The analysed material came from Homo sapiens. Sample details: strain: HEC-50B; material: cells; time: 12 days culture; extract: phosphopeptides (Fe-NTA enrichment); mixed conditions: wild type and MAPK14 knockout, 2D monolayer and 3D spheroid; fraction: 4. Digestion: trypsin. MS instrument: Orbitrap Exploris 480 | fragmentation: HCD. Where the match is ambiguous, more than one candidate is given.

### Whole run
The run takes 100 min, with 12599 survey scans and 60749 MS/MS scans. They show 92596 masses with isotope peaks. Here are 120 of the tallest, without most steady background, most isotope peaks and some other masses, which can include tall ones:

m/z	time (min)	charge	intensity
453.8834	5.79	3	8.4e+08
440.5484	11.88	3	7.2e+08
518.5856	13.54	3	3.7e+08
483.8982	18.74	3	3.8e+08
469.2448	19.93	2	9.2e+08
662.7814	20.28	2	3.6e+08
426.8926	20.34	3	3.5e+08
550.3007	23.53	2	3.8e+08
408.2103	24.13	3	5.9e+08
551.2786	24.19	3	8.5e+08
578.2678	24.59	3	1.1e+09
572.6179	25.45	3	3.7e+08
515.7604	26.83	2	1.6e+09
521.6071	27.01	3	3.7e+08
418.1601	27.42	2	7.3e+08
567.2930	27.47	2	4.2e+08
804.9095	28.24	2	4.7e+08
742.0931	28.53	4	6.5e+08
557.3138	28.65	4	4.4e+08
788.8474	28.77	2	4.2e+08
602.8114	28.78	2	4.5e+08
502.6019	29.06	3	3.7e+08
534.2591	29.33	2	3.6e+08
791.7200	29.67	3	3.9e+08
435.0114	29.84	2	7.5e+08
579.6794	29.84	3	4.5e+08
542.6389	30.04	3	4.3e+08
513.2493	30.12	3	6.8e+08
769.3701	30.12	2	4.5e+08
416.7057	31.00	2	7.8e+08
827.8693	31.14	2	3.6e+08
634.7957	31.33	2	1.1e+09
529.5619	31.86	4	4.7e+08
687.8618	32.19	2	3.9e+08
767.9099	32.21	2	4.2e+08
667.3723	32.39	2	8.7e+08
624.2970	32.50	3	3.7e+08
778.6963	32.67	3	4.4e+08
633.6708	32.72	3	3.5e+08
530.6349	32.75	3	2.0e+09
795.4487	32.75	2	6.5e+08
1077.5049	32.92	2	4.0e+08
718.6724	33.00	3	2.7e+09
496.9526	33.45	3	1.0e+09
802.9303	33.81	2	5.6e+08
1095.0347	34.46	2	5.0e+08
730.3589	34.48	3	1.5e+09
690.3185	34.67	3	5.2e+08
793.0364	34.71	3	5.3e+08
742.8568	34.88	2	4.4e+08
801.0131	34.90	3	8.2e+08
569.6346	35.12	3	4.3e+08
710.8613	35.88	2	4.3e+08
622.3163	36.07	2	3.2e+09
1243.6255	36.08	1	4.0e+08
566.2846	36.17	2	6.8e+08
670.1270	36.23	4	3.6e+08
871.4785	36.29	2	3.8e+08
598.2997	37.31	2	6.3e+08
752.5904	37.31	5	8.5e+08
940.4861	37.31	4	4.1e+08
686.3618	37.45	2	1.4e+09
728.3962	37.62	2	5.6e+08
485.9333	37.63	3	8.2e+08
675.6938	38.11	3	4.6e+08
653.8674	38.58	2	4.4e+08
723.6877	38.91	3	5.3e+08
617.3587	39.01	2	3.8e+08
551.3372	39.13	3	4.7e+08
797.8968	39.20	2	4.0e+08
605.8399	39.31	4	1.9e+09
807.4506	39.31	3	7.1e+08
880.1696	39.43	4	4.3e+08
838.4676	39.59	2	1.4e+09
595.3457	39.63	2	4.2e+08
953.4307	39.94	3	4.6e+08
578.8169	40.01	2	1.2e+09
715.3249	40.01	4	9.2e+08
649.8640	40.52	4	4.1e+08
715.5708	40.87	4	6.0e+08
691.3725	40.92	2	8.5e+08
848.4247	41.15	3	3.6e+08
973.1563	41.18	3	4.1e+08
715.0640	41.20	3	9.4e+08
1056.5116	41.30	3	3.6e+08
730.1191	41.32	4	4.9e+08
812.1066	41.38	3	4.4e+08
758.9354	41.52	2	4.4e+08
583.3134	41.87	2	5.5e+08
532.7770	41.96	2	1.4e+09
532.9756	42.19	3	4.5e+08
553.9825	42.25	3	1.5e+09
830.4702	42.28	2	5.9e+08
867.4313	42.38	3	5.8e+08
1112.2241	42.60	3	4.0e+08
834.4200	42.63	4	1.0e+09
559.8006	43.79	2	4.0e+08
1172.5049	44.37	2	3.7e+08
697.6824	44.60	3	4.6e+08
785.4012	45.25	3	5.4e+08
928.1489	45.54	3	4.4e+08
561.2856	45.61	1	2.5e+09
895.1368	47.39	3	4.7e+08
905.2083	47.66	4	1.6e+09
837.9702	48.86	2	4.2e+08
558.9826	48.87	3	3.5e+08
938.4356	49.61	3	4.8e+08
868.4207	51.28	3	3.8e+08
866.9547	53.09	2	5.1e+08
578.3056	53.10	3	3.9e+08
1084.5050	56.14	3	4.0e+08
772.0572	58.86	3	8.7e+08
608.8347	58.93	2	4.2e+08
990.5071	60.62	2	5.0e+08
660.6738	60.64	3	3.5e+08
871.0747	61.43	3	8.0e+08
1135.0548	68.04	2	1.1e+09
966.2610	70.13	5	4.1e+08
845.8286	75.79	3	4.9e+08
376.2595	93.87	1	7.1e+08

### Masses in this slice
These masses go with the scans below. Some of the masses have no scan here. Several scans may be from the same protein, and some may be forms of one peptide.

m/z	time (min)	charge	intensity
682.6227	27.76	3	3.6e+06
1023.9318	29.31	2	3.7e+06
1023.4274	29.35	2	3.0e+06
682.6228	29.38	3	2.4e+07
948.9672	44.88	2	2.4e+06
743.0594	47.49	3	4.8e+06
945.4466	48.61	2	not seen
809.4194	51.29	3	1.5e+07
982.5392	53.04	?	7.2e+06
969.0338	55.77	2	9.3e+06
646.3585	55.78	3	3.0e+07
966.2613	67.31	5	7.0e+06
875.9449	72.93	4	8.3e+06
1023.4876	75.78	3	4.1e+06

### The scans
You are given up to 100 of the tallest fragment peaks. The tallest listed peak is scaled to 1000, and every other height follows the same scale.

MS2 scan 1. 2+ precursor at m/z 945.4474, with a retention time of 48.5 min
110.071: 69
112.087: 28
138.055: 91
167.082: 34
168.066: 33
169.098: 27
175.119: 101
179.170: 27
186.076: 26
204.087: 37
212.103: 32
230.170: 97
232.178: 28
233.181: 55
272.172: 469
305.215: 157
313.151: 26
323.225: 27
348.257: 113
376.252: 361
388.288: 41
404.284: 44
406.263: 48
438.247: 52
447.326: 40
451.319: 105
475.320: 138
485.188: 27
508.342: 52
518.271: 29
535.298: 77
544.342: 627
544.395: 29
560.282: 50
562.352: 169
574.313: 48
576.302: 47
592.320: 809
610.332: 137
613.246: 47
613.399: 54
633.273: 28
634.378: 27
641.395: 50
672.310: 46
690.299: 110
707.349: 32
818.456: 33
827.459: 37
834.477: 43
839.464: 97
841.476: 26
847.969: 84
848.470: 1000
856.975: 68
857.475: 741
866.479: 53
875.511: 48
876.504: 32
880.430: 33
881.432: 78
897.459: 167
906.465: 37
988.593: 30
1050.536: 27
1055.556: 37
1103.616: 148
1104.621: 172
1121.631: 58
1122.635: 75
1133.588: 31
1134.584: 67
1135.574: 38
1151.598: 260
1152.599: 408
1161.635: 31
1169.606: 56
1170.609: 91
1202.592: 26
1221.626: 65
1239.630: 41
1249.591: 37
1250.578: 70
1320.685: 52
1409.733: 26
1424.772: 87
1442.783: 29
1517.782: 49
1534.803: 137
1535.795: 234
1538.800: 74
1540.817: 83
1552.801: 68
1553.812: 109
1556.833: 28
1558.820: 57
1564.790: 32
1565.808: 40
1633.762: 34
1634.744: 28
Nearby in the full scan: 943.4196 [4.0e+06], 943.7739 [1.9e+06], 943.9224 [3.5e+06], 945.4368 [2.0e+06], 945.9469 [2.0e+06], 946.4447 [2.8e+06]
Best match: no reliable match

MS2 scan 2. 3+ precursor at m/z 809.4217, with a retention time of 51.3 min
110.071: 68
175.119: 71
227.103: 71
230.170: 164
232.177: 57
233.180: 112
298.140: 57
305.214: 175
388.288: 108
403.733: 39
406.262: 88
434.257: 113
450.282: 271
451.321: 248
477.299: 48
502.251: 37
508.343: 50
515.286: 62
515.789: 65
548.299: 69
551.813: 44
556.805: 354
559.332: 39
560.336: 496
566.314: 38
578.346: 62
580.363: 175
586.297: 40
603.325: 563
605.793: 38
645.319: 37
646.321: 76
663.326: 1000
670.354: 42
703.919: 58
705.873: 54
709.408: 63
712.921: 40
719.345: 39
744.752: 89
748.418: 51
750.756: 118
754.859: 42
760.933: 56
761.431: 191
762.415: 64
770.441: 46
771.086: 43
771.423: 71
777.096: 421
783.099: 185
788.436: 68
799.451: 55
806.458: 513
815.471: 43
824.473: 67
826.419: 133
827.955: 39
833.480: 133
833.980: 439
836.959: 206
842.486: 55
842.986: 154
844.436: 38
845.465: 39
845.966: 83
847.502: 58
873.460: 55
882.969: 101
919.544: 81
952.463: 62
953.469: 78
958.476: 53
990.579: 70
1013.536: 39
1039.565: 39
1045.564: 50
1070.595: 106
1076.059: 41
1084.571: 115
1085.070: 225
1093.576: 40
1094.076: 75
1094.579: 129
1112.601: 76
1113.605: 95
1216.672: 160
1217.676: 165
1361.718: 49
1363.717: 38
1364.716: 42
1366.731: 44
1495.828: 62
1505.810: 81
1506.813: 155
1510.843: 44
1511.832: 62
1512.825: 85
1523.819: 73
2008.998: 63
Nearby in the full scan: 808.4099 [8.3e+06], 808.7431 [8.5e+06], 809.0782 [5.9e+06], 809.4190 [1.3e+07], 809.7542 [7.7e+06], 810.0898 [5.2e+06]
Best match: (+304.21)-ENDPLRT(+79.97)PEALPEEK(+304.21)
P(correct): 99%
Peaks accounted for:
m/z 298.14: int PEA
m/z 305.21: tag ion
m/z 403.73: y4 2+
m/z 406.26: a1
m/z 434.26: b1
m/z 451.32: y1
m/z 515.29: b6 2+
m/z 515.79: b6 2+ M+1
m/z 548.30: b2
m/z 556.81: b7-H3PO4 2+
m/z 580.36: y2
m/z 605.79: b7 2+
m/z 645.32: b3-H2O
m/z 663.33: b3
m/z 709.41: y3
m/z 806.46: y4
m/z 833.48: y12-H3PO4 2+
m/z 845.47: a5
m/z 873.46: b5
m/z 919.54: y5
m/z 990.58: y6
m/z 1112.60: b7-H3PO4
m/z 1113.61: b7-H3PO4 M+1
m/z 1216.67: y8
m/z 1217.68: y8 M+1

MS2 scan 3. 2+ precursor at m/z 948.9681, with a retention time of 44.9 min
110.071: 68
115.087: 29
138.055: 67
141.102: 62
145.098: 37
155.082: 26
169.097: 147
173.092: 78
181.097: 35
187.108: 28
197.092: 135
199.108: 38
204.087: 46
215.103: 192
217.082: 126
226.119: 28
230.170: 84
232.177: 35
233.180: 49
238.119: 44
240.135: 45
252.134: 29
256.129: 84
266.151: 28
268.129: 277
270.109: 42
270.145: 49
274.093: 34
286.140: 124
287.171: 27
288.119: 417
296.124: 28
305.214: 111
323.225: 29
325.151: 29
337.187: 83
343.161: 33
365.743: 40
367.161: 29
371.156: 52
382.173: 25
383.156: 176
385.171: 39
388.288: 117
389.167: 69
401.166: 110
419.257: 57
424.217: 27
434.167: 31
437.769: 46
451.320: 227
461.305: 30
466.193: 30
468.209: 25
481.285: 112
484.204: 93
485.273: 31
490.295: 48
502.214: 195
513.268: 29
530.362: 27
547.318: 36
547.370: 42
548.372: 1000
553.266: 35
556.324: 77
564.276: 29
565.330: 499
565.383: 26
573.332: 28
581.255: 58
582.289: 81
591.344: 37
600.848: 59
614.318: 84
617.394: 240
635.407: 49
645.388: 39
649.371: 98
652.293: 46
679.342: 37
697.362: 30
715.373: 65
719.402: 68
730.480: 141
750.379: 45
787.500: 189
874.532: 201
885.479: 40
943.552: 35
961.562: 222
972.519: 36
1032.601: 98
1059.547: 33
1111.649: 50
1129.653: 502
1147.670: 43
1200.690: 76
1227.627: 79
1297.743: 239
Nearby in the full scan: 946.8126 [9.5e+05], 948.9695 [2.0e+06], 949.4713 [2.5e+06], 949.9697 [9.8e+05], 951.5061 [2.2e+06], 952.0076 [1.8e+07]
Best match: (+42.01)-ATADTPAPASSGLS(+79.97)PK(+304.21)
P(correct): 99%
Peaks accounted for:
m/z 141.10: int PA-CO
m/z 145.10: int TA-CO
m/z 155.08: int TA-H2O
m/z 169.10: int PA
m/z 173.09: int TA
m/z 181.10: int TP-H2O
m/z 187.11: a2
m/z 197.09: b2-H2O
m/z 199.11: int TP
m/z 215.10: b2
m/z 217.08: int DT
m/z 238.12: int PAS-H2O
m/z 240.14: int APA
m/z 252.13: int TPA-H2O
m/z 256.13: int PAS
m/z 266.15: int PAP
m/z 268.13: b3-H2O
m/z 270.11: int TAD-H2O
m/z 270.15: int TPA
m/z 286.14: b3
m/z 288.12: int TAD
m/z 305.21: tag ion
m/z 337.19: int PAPA
m/z 343.16: int PASS
m/z 383.16: b4-H2O
m/z 385.17: int ADTP
m/z 389.17: int TADT
m/z 401.17: b4
m/z 424.22: int PAPAS
m/z 451.32: y1
m/z 484.20: b5-H2O
m/z 502.21: b5
m/z 513.27: int PASSGL
m/z 530.36: y2-H2O
m/z 548.37: y2
m/z 565.33: y9-H3PO4 2+
m/z 581.26: b6-H2O
m/z 600.85: y10-H3PO4 2+
m/z 614.32: y9 2+
m/z 617.39: y3-H3PO4
m/z 649.37: y11-H3PO4 2+
m/z 652.29: b7-H2O
m/z 697.36: y3-H2O
m/z 715.37: y3
m/z 730.48: y4-H3PO4
m/z 787.50: y5-H3PO4
m/z 874.53: y6-H3PO4
m/z 885.48: y5
m/z 961.56: y7-H3PO4
m/z 1032.60: y8-H3PO4
m/z 1059.55: y7
m/z 1129.65: y9-H3PO4
m/z 1200.69: y10-H3PO4
m/z 1227.63: y9
m/z 1297.74: y11-H3PO4

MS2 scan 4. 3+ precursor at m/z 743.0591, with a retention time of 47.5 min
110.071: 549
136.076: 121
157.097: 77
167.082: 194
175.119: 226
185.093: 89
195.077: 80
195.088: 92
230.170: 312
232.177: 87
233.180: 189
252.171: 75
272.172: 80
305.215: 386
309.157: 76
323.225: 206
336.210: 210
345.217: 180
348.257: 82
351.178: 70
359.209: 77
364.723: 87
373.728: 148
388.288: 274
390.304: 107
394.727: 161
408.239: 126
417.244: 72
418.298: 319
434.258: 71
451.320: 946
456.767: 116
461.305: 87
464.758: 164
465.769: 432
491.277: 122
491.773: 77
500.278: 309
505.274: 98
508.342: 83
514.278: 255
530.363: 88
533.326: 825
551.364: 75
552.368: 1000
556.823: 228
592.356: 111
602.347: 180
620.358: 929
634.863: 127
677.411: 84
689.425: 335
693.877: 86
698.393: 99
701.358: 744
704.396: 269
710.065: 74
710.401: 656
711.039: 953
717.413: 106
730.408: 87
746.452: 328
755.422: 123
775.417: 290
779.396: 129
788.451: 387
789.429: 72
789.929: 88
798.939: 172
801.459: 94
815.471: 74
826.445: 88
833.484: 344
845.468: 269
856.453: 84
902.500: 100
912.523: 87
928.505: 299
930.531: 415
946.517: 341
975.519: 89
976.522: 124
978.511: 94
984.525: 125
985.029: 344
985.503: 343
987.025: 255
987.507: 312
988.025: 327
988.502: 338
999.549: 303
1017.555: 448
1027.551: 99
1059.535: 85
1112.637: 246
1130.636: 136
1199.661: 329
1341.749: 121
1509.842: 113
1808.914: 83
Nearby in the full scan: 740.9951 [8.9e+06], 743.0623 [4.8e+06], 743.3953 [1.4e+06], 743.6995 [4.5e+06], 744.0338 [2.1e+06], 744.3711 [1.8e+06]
Best match: (+304.21)-LDSPAGTALS(+79.97)PSGHTK(+304.21)
P(correct): 99%
Peaks accounted for:
m/z 110.07: immonium H
m/z 157.10: int SP-CO
m/z 167.08: int SP-H2O
m/z 185.09: int SP
m/z 195.09: int GH
m/z 305.22: tag ion
m/z 336.21: y3-H2O 2+
m/z 345.22: y3 2+
m/z 364.72: y4-H2O 2+
m/z 373.73: y4 2+
m/z 390.30: a1
m/z 408.24: y5-H2O 2+
m/z 417.24: y5 2+
m/z 418.30: b1
m/z 451.32: y1
m/z 456.77: y6-H2O 2+
m/z 465.77: y6 2+
m/z 500.28: y7-H3PO4 2+
m/z 533.33: b2
m/z 552.37: y2
m/z 556.82: y8-H3PO4 2+
m/z 602.35: b3-H2O
m/z 620.36: b3
m/z 689.43: y3
m/z 710.40: prec-H3PO4 3+
m/z 717.41: b4
m/z 746.45: y4
m/z 755.42: y13-H3PO4 2+
m/z 788.45: b5
m/z 798.94: y14-H3PO4 2+
m/z 815.47: y5-H2O
m/z 833.48: y5
m/z 845.47: b6
m/z 856.45: y15-H3PO4 2+
m/z 912.52: y6-H2O
m/z 928.51: b7-H2O
m/z 930.53: y6
m/z 946.52: b7
m/z 999.55: b8-H2O
m/z 1017.56: b8
m/z 1112.64: b9-H2O
m/z 1130.64: b9
m/z 1199.66: b10-H3PO4
m/z 1341.75: y11-H3PO4
m/z 1509.84: y13-H3PO4

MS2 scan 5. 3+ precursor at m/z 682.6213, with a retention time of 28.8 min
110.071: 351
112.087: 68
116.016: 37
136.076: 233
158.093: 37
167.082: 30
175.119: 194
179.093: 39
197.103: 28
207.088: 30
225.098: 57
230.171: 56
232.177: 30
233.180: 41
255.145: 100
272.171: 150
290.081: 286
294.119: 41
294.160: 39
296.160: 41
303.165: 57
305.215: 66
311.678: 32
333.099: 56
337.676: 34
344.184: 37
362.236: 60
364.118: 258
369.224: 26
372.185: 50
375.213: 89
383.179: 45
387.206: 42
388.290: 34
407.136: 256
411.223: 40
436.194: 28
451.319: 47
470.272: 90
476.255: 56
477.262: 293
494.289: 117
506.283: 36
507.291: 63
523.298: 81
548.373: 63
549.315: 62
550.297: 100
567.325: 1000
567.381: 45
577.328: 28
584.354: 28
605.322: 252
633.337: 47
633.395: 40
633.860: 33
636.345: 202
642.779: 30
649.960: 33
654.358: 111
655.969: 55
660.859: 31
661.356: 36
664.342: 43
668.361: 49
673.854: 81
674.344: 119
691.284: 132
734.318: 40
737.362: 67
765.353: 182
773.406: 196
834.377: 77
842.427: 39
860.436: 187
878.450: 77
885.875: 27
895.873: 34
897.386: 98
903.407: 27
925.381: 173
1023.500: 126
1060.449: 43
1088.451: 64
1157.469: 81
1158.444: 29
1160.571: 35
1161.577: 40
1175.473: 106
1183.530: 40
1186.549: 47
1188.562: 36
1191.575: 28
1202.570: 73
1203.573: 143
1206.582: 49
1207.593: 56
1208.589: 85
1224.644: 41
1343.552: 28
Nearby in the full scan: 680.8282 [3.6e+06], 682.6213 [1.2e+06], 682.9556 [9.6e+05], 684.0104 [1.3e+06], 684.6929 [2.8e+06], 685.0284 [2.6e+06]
Best match: (+304.21)-GDQC(+57.02)C(+57.02)YSHS(+79.97)PPTPR
P(correct): 99%
Peaks accounted for:
m/z 110.07: immonium H
m/z 112.09: immonium R-NH3
m/z 136.08: immonium Y
m/z 158.09: y1-NH3
m/z 175.12: y1
m/z 197.10: int SH-CO
m/z 207.09: int SH-H2O
m/z 225.10: int SH
m/z 255.15: y2-NH3
m/z 272.17: y2
m/z 296.16: int PPT
m/z 305.22: tag ion
m/z 362.24: b1
m/z 387.21: y7-H3PO4 2+
m/z 436.19: y7 2+
m/z 470.27: y4
m/z 477.26: b2
m/z 549.32: y5-H2O
m/z 550.30: y5-NH3
m/z 567.33: y5
m/z 577.33: a3
m/z 605.32: b3
m/z 636.35: y6-H3PO4
m/z 649.96: prec-H3PO4 3+
m/z 691.28: b9-H3PO4 2+
m/z 734.32: y6
m/z 737.36: a4
m/z 765.35: b4
m/z 773.41: y7-H3PO4
m/z 860.44: y8-H3PO4
m/z 897.39: a5
m/z 925.38: b5
m/z 1023.50: y9-H3PO4
m/z 1060.45: a6
m/z 1088.45: b6
m/z 1157.47: b7-H2O
m/z 1158.44: b7-NH3
m/z 1175.47: b7
m/z 1183.53: y10-H3PO4
m/z 1343.55: y11-H3PO4

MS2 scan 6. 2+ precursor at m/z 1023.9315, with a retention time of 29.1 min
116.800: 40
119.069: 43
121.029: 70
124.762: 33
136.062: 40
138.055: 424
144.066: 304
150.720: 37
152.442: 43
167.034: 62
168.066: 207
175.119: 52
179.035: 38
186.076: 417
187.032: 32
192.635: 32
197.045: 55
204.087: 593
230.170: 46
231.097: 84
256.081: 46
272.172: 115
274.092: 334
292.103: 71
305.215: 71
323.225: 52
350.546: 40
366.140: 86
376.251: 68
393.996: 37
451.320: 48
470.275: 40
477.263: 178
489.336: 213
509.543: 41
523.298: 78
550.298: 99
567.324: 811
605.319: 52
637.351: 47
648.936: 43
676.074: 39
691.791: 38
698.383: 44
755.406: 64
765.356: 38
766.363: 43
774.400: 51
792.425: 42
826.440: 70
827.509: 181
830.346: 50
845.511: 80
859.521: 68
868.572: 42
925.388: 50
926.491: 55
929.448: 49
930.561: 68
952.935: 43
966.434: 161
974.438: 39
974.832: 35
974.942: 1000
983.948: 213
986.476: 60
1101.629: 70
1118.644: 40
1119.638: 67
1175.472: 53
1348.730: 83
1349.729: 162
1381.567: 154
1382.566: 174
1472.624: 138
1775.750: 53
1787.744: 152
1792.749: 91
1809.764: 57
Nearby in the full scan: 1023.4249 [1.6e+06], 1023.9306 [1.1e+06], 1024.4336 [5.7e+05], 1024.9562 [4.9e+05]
Best match: (+304.21)-GDQC(+57.02)C(+57.02)YSHS(+79.97)PPTPR picked at isotope +1
P(correct): 90%
Peaks accounted for:
m/z 175.12: y1
m/z 272.17: y2
m/z 305.22: tag ion
m/z 470.28: y4
m/z 477.26: b2
m/z 550.30: y5-NH3
m/z 567.32: y5
m/z 605.32: b3
m/z 765.36: b4
m/z 766.36: b4 M+1
m/z 925.39: b5
m/z 974.44: prec-H3PO4 2+
m/z 974.94: prec-H3PO4 2+ M+1
m/z 1175.47: b7
m/z 1381.57: b9-H3PO4
m/z 1382.57: b9-H3PO4 M+1

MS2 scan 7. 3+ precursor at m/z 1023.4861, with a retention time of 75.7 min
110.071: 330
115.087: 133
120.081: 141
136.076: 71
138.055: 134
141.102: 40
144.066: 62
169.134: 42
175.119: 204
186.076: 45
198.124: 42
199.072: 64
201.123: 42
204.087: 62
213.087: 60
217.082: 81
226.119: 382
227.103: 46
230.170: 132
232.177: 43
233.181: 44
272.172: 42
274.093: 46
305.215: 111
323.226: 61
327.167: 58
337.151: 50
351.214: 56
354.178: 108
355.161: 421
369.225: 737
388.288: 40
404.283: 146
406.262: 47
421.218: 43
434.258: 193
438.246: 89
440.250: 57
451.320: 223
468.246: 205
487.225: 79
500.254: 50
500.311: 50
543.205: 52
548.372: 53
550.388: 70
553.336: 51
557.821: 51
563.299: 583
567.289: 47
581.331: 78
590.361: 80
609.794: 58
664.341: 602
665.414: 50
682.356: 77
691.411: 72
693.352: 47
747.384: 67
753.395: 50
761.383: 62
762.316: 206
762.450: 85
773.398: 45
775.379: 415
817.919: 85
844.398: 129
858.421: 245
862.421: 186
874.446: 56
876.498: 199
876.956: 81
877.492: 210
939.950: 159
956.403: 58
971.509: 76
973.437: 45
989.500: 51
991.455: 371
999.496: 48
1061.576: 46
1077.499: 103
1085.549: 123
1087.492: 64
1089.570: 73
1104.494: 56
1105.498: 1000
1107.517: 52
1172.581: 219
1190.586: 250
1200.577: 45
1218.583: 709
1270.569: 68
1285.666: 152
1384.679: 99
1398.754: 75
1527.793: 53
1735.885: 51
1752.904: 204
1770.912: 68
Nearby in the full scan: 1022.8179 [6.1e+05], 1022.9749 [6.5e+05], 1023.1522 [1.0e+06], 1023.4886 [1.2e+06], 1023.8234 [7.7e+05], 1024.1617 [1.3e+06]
Best match: (+304.21)-EEPDSENIPQELLSNLGHPES(+79.97)PPR
P(correct): 99%
Peaks accounted for:
m/z 110.07: immonium H
m/z 175.12: y1
m/z 198.12: int PQ-CO
m/z 199.07: int SE-H2O
m/z 201.12: int LS
m/z 213.09: int PD
m/z 217.08: int SE
m/z 226.12: int PQ
m/z 227.10: int EP
m/z 272.17: y2
m/z 305.22: tag ion
m/z 337.15: int PQE-H2O
m/z 351.21: y3-H2O
m/z 355.16: int PQE
m/z 369.23: y3
m/z 406.26: a1
m/z 434.26: b1
m/z 438.25: y4-H3PO4
m/z 468.25: int IPQE
m/z 543.21: int PDSEN
m/z 563.30: b2
m/z 567.29: y5-H3PO4
m/z 581.33: int PQELL
m/z 664.34: y6-H3PO4
m/z 747.38: a4
m/z 762.32: y6
m/z 775.38: b4
m/z 844.40: b5-H2O
m/z 858.42: y8-H3PO4
m/z 876.96: y16-H3PO4 2+
m/z 956.40: y8
m/z 971.51: y9-H3PO4
m/z 973.44: b6-H2O
m/z 991.46: b6
m/z 1077.50: a7
m/z 1085.55: y10-H3PO4
m/z 1087.49: b7-H2O
m/z 1105.50: b7
m/z 1172.58: y11-H3PO4
m/z 1190.59: a8
m/z 1200.58: b8-H2O
m/z 1218.58: b8
m/z 1270.57: y11
m/z 1285.67: y12-H3PO4
m/z 1398.75: y13-H3PO4
m/z 1527.79: y14-H3PO4
m/z 1752.90: y16-H3PO4

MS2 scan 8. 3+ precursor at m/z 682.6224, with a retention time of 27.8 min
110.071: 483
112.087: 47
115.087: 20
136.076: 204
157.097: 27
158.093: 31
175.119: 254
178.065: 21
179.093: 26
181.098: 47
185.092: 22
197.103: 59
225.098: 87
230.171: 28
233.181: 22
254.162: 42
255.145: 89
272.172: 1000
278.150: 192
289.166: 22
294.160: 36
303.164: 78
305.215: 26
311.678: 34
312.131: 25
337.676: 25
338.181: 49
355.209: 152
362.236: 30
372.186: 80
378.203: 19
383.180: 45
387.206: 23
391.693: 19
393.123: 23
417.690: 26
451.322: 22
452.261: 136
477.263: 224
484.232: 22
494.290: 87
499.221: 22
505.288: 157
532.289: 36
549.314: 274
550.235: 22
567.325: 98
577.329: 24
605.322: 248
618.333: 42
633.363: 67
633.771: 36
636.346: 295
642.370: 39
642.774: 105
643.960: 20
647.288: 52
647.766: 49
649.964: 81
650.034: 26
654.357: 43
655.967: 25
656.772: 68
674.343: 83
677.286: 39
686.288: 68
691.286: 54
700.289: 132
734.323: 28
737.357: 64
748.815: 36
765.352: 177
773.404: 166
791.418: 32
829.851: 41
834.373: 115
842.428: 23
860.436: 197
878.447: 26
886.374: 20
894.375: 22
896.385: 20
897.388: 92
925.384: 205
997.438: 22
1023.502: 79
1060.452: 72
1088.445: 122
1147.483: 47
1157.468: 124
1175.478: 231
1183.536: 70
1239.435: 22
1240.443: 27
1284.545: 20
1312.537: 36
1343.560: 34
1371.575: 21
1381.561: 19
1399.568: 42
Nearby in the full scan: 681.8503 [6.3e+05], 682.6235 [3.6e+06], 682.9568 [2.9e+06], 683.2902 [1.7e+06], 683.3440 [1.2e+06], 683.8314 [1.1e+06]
Same precursor as scan 5. A modification may sit on another residue here, which would move the fragments between the two sites. Shared peaks include scan 5's b3, b4, b5, b6, b7, y1, y2 and y6.
Best match: (+304.21)-GDQC(+57.02)C(+57.02)YSHSPPT(+79.97)PR
P(correct): 99%
Peaks accounted for:
m/z 110.07: immonium H
m/z 112.09: immonium R-NH3
m/z 136.08: immonium Y
m/z 157.10: int SP-CO
m/z 158.09: y1-NH3
m/z 175.12: y1
m/z 185.09: int SP
m/z 197.10: int SH-CO
m/z 225.10: int SH
m/z 254.16: y2-H2O
m/z 255.15: y2-NH3
m/z 272.17: y2
m/z 305.22: tag ion
m/z 312.13: int SHS
m/z 355.21: y3-H3PO4
m/z 362.24: b1
m/z 387.21: y7-H3PO4 2+
m/z 452.26: y4-H3PO4
m/z 477.26: b2
m/z 549.31: y5-H3PO4
m/z 550.24: y4
m/z 577.33: a3
m/z 605.32: b3
m/z 636.35: y6-H3PO4
m/z 647.29: y5
m/z 647.77: b8-H2O 2+
m/z 649.96: prec-H3PO4 3+
m/z 656.77: b8 2+
m/z 691.29: b9-H2O 2+
m/z 700.29: b9 2+
m/z 734.32: y6
m/z 737.36: a4
m/z 748.82: b10 2+
m/z 765.35: b4
m/z 773.40: y7-H3PO4
m/z 860.44: y8-H3PO4
m/z 897.39: a5
m/z 925.38: b5
m/z 1023.50: y9-H3PO4
m/z 1060.45: a6
m/z 1088.45: b6
m/z 1147.48: a7
m/z 1157.47: b7-H2O
m/z 1175.48: b7
m/z 1183.54: y10-H3PO4
m/z 1284.55: a8
m/z 1312.54: b8
m/z 1343.56: y11-H3PO4
m/z 1371.58: a9
m/z 1381.56: b9-H2O
m/z 1399.57: b9

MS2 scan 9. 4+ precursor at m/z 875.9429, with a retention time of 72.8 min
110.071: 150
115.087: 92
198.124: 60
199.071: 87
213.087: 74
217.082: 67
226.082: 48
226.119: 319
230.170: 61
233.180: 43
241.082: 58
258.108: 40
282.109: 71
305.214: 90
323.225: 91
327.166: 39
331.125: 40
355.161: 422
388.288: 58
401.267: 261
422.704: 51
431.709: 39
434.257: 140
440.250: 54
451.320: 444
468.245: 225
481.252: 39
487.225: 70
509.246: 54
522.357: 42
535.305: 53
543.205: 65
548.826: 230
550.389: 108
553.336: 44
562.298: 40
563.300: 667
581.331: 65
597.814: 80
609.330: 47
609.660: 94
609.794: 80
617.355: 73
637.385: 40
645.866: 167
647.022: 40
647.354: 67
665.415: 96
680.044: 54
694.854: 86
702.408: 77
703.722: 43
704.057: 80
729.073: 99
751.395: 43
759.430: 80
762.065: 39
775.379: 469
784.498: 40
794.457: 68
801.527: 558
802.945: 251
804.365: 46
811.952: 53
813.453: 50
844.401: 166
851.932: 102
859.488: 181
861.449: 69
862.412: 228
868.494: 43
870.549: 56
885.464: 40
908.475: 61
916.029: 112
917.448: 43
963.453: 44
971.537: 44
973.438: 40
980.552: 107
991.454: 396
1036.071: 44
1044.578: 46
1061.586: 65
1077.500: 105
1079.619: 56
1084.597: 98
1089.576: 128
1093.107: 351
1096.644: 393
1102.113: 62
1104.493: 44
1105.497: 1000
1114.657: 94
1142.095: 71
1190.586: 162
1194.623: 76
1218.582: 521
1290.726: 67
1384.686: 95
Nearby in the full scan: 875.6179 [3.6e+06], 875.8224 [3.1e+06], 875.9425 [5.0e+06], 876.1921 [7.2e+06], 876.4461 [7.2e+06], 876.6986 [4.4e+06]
Compared with scan 7, the neutral mass is about 432.31 Da heavier. Shared peaks include that scan's b1, b2, b4, b6, b7 and b8. Shifted by that mass: that scan's y3 to 801.53 (y4 here), y6 to 1194.62 (y7 here).
Best match: (+304.21)-EEPDSENIPQELLSNLGHPES(+79.97)PPRK(+304.21)
P(correct): 99%
Peaks accounted for:
m/z 110.07: immonium H
m/z 198.12: int PQ-CO
m/z 199.07: int SE-H2O
m/z 213.09: int PD
m/z 217.08: int SE
m/z 226.12: int PQ
m/z 258.11: int QE
m/z 305.21: tag ion
m/z 331.13: int SEN
m/z 355.16: int PQE
m/z 401.27: y4 2+
m/z 434.26: b1
m/z 451.32: y1
m/z 468.25: int IPQE
m/z 535.31: a2
m/z 543.21: int PDSEN
m/z 548.83: y7-H3PO4 2+
m/z 563.30: b2
m/z 581.33: int PQELL
m/z 597.81: y7 2+
m/z 617.36: y8-H3PO4 2+
m/z 645.87: y9-H3PO4 2+
m/z 694.85: y9 2+
m/z 702.41: y10-H3PO4 2+
m/z 751.40: y10 2+
m/z 759.43: y11-H3PO4 2+
m/z 775.38: b4
m/z 784.50: y4-NH3
m/z 801.53: y4
m/z 802.95: y12-H3PO4 2+
m/z 844.40: b5-H2O
m/z 851.93: y12 2+
m/z 859.49: y13-H3PO4 2+
m/z 862.41: b5
m/z 870.55: y5-H3PO4
m/z 908.48: y13 2+
m/z 916.03: y14-H3PO4 2+
m/z 963.45: a6
m/z 973.44: b6-H2O
m/z 980.55: y15-H3PO4 2+
m/z 991.45: b6
m/z 1044.58: y16-H3PO4 2+
m/z 1077.50: a7
m/z 1093.11: y17-H3PO4 2+
m/z 1096.64: y7-H3PO4
m/z 1105.50: b7
m/z 1142.10: y17 2+
m/z 1190.59: a8
m/z 1194.62: y7
m/z 1218.58: b8
m/z 1290.73: y9-H3PO4

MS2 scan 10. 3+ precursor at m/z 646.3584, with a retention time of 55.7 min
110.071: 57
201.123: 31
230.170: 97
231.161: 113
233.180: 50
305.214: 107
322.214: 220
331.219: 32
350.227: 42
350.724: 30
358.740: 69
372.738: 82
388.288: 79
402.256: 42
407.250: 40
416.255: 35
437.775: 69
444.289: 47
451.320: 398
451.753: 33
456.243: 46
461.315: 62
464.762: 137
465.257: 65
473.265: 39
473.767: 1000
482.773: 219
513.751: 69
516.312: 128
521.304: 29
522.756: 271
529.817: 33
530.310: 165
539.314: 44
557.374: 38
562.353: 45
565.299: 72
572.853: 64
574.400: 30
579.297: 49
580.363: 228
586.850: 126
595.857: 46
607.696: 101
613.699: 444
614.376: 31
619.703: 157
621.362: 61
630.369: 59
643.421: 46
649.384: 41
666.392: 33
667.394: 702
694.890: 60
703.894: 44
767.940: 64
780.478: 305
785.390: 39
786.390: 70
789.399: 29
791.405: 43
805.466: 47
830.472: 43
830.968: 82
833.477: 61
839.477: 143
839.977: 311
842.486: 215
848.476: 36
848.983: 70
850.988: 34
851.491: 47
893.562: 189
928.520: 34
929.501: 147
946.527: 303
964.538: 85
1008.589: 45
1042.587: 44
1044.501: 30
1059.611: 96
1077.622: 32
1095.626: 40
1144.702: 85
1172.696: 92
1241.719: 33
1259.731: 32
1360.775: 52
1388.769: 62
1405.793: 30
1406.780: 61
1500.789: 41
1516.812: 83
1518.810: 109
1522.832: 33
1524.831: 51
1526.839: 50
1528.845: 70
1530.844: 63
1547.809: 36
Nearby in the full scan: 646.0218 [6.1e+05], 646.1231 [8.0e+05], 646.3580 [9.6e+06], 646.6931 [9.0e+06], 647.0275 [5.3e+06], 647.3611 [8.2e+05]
Best match: (+304.21)-RIS(+79.97)TSDILSEK(+304.21)
P(correct): 95%
Next best: (+304.21)-RIST(+79.97)SDILSEK(+304.21) (confidence 5%)
Positional isomers that this scan does not fully resolve.
Peaks accounted for under the best match:
m/z 201.12: int LS
m/z 231.16: b1 2+
m/z 305.21: tag ion
m/z 322.21: b3-H3PO4 2+
m/z 372.74: b4-H3PO4 2+
m/z 416.26: b5-H3PO4 2+
m/z 451.32: y1
m/z 461.32: b1
m/z 473.77: b6-H3PO4 2+
m/z 513.75: b6-H2O 2+
m/z 522.76: b6 2+
m/z 530.31: b7-H3PO4 2+
m/z 539.31: y7-H2O 2+
m/z 557.37: b2-NH3
m/z 562.35: y2-H2O
m/z 574.40: b2
m/z 579.30: b7 2+
m/z 580.36: y2
m/z 586.85: b8-H3PO4 2+
m/z 613.70: prec-H3PO4 3+
m/z 630.37: b9-H3PO4 2+
m/z 643.42: b3-H3PO4
m/z 649.38: y3-H2O
m/z 667.39: y3
m/z 694.89: b10-H3PO4 2+
m/z 780.48: y4
m/z 893.56: y5
m/z 946.53: b6-H3PO4
m/z 1008.59: y6
m/z 1044.50: b6
m/z 1059.61: b7-H3PO4
m/z 1095.63: y7
m/z 1172.70: b8-H3PO4
m/z 1259.73: b9-H3PO4
m/z 1388.77: b10-H3PO4

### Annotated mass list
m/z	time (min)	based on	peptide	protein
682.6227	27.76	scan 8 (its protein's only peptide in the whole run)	(+304.21)-GDQC(+57.02)C(+57.02)YSHSPPT(+79.97)PR	TRMT1 (rests on one peptide)
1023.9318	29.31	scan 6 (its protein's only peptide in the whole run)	(+304.21)-GDQC(+57.02)C(+57.02)YSHS(+79.97)PPTPR picked at isotope +1	TRMT1 (rests on one peptide)
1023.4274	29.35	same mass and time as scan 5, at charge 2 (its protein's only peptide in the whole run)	(+304.21)-GDQC(+57.02)C(+57.02)YSHS(+79.97)PPTPR	TRMT1 (rests on one peptide)
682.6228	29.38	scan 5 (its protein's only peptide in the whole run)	(+304.21)-GDQC(+57.02)C(+57.02)YSHS(+79.97)PPTPR	TRMT1 (rests on one peptide)
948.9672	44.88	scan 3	(+42.01)-ATADTPAPASSGLS(+79.97)PK(+304.21)	ZFC3H1
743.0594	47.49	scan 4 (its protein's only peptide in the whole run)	(+304.21)-LDSPAGTALS(+79.97)PSGHTK(+304.21)	PYCR1 (rests on one peptide)
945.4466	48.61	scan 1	not assigned	-
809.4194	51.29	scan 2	(+304.21)-ENDPLRT(+79.97)PEALPEEK(+304.21)	ZFC3H1
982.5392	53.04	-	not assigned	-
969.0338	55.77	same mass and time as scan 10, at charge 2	(+304.21)-RIS(+79.97)TSDILSEK(+304.21) (site uncertain)	ZFC3H1
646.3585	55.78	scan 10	(+304.21)-RIS(+79.97)TSDILSEK(+304.21) (site uncertain)	ZFC3H1
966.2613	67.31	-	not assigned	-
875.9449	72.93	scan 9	(+304.21)-EEPDSENIPQELLSNLGHPES(+79.97)PPRK(+304.21)	SKP2
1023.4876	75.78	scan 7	(+304.21)-EEPDSENIPQELLSNLGHPES(+79.97)PPR	SKP2

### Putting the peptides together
- Scans 2, 3 and 10: 3 peptides of Zinc finger C3H1 domain-containing protein (ZFC3H1, O60293). These scans cover residues 2-17, 350-360 and 760-774 of its 1989 residues.
- Scans 7 and 9: 2 peptides of S-phase kinase-associated protein 2 (SKP2, Q13309). These scans cover residues 44-68 of its 424 residues.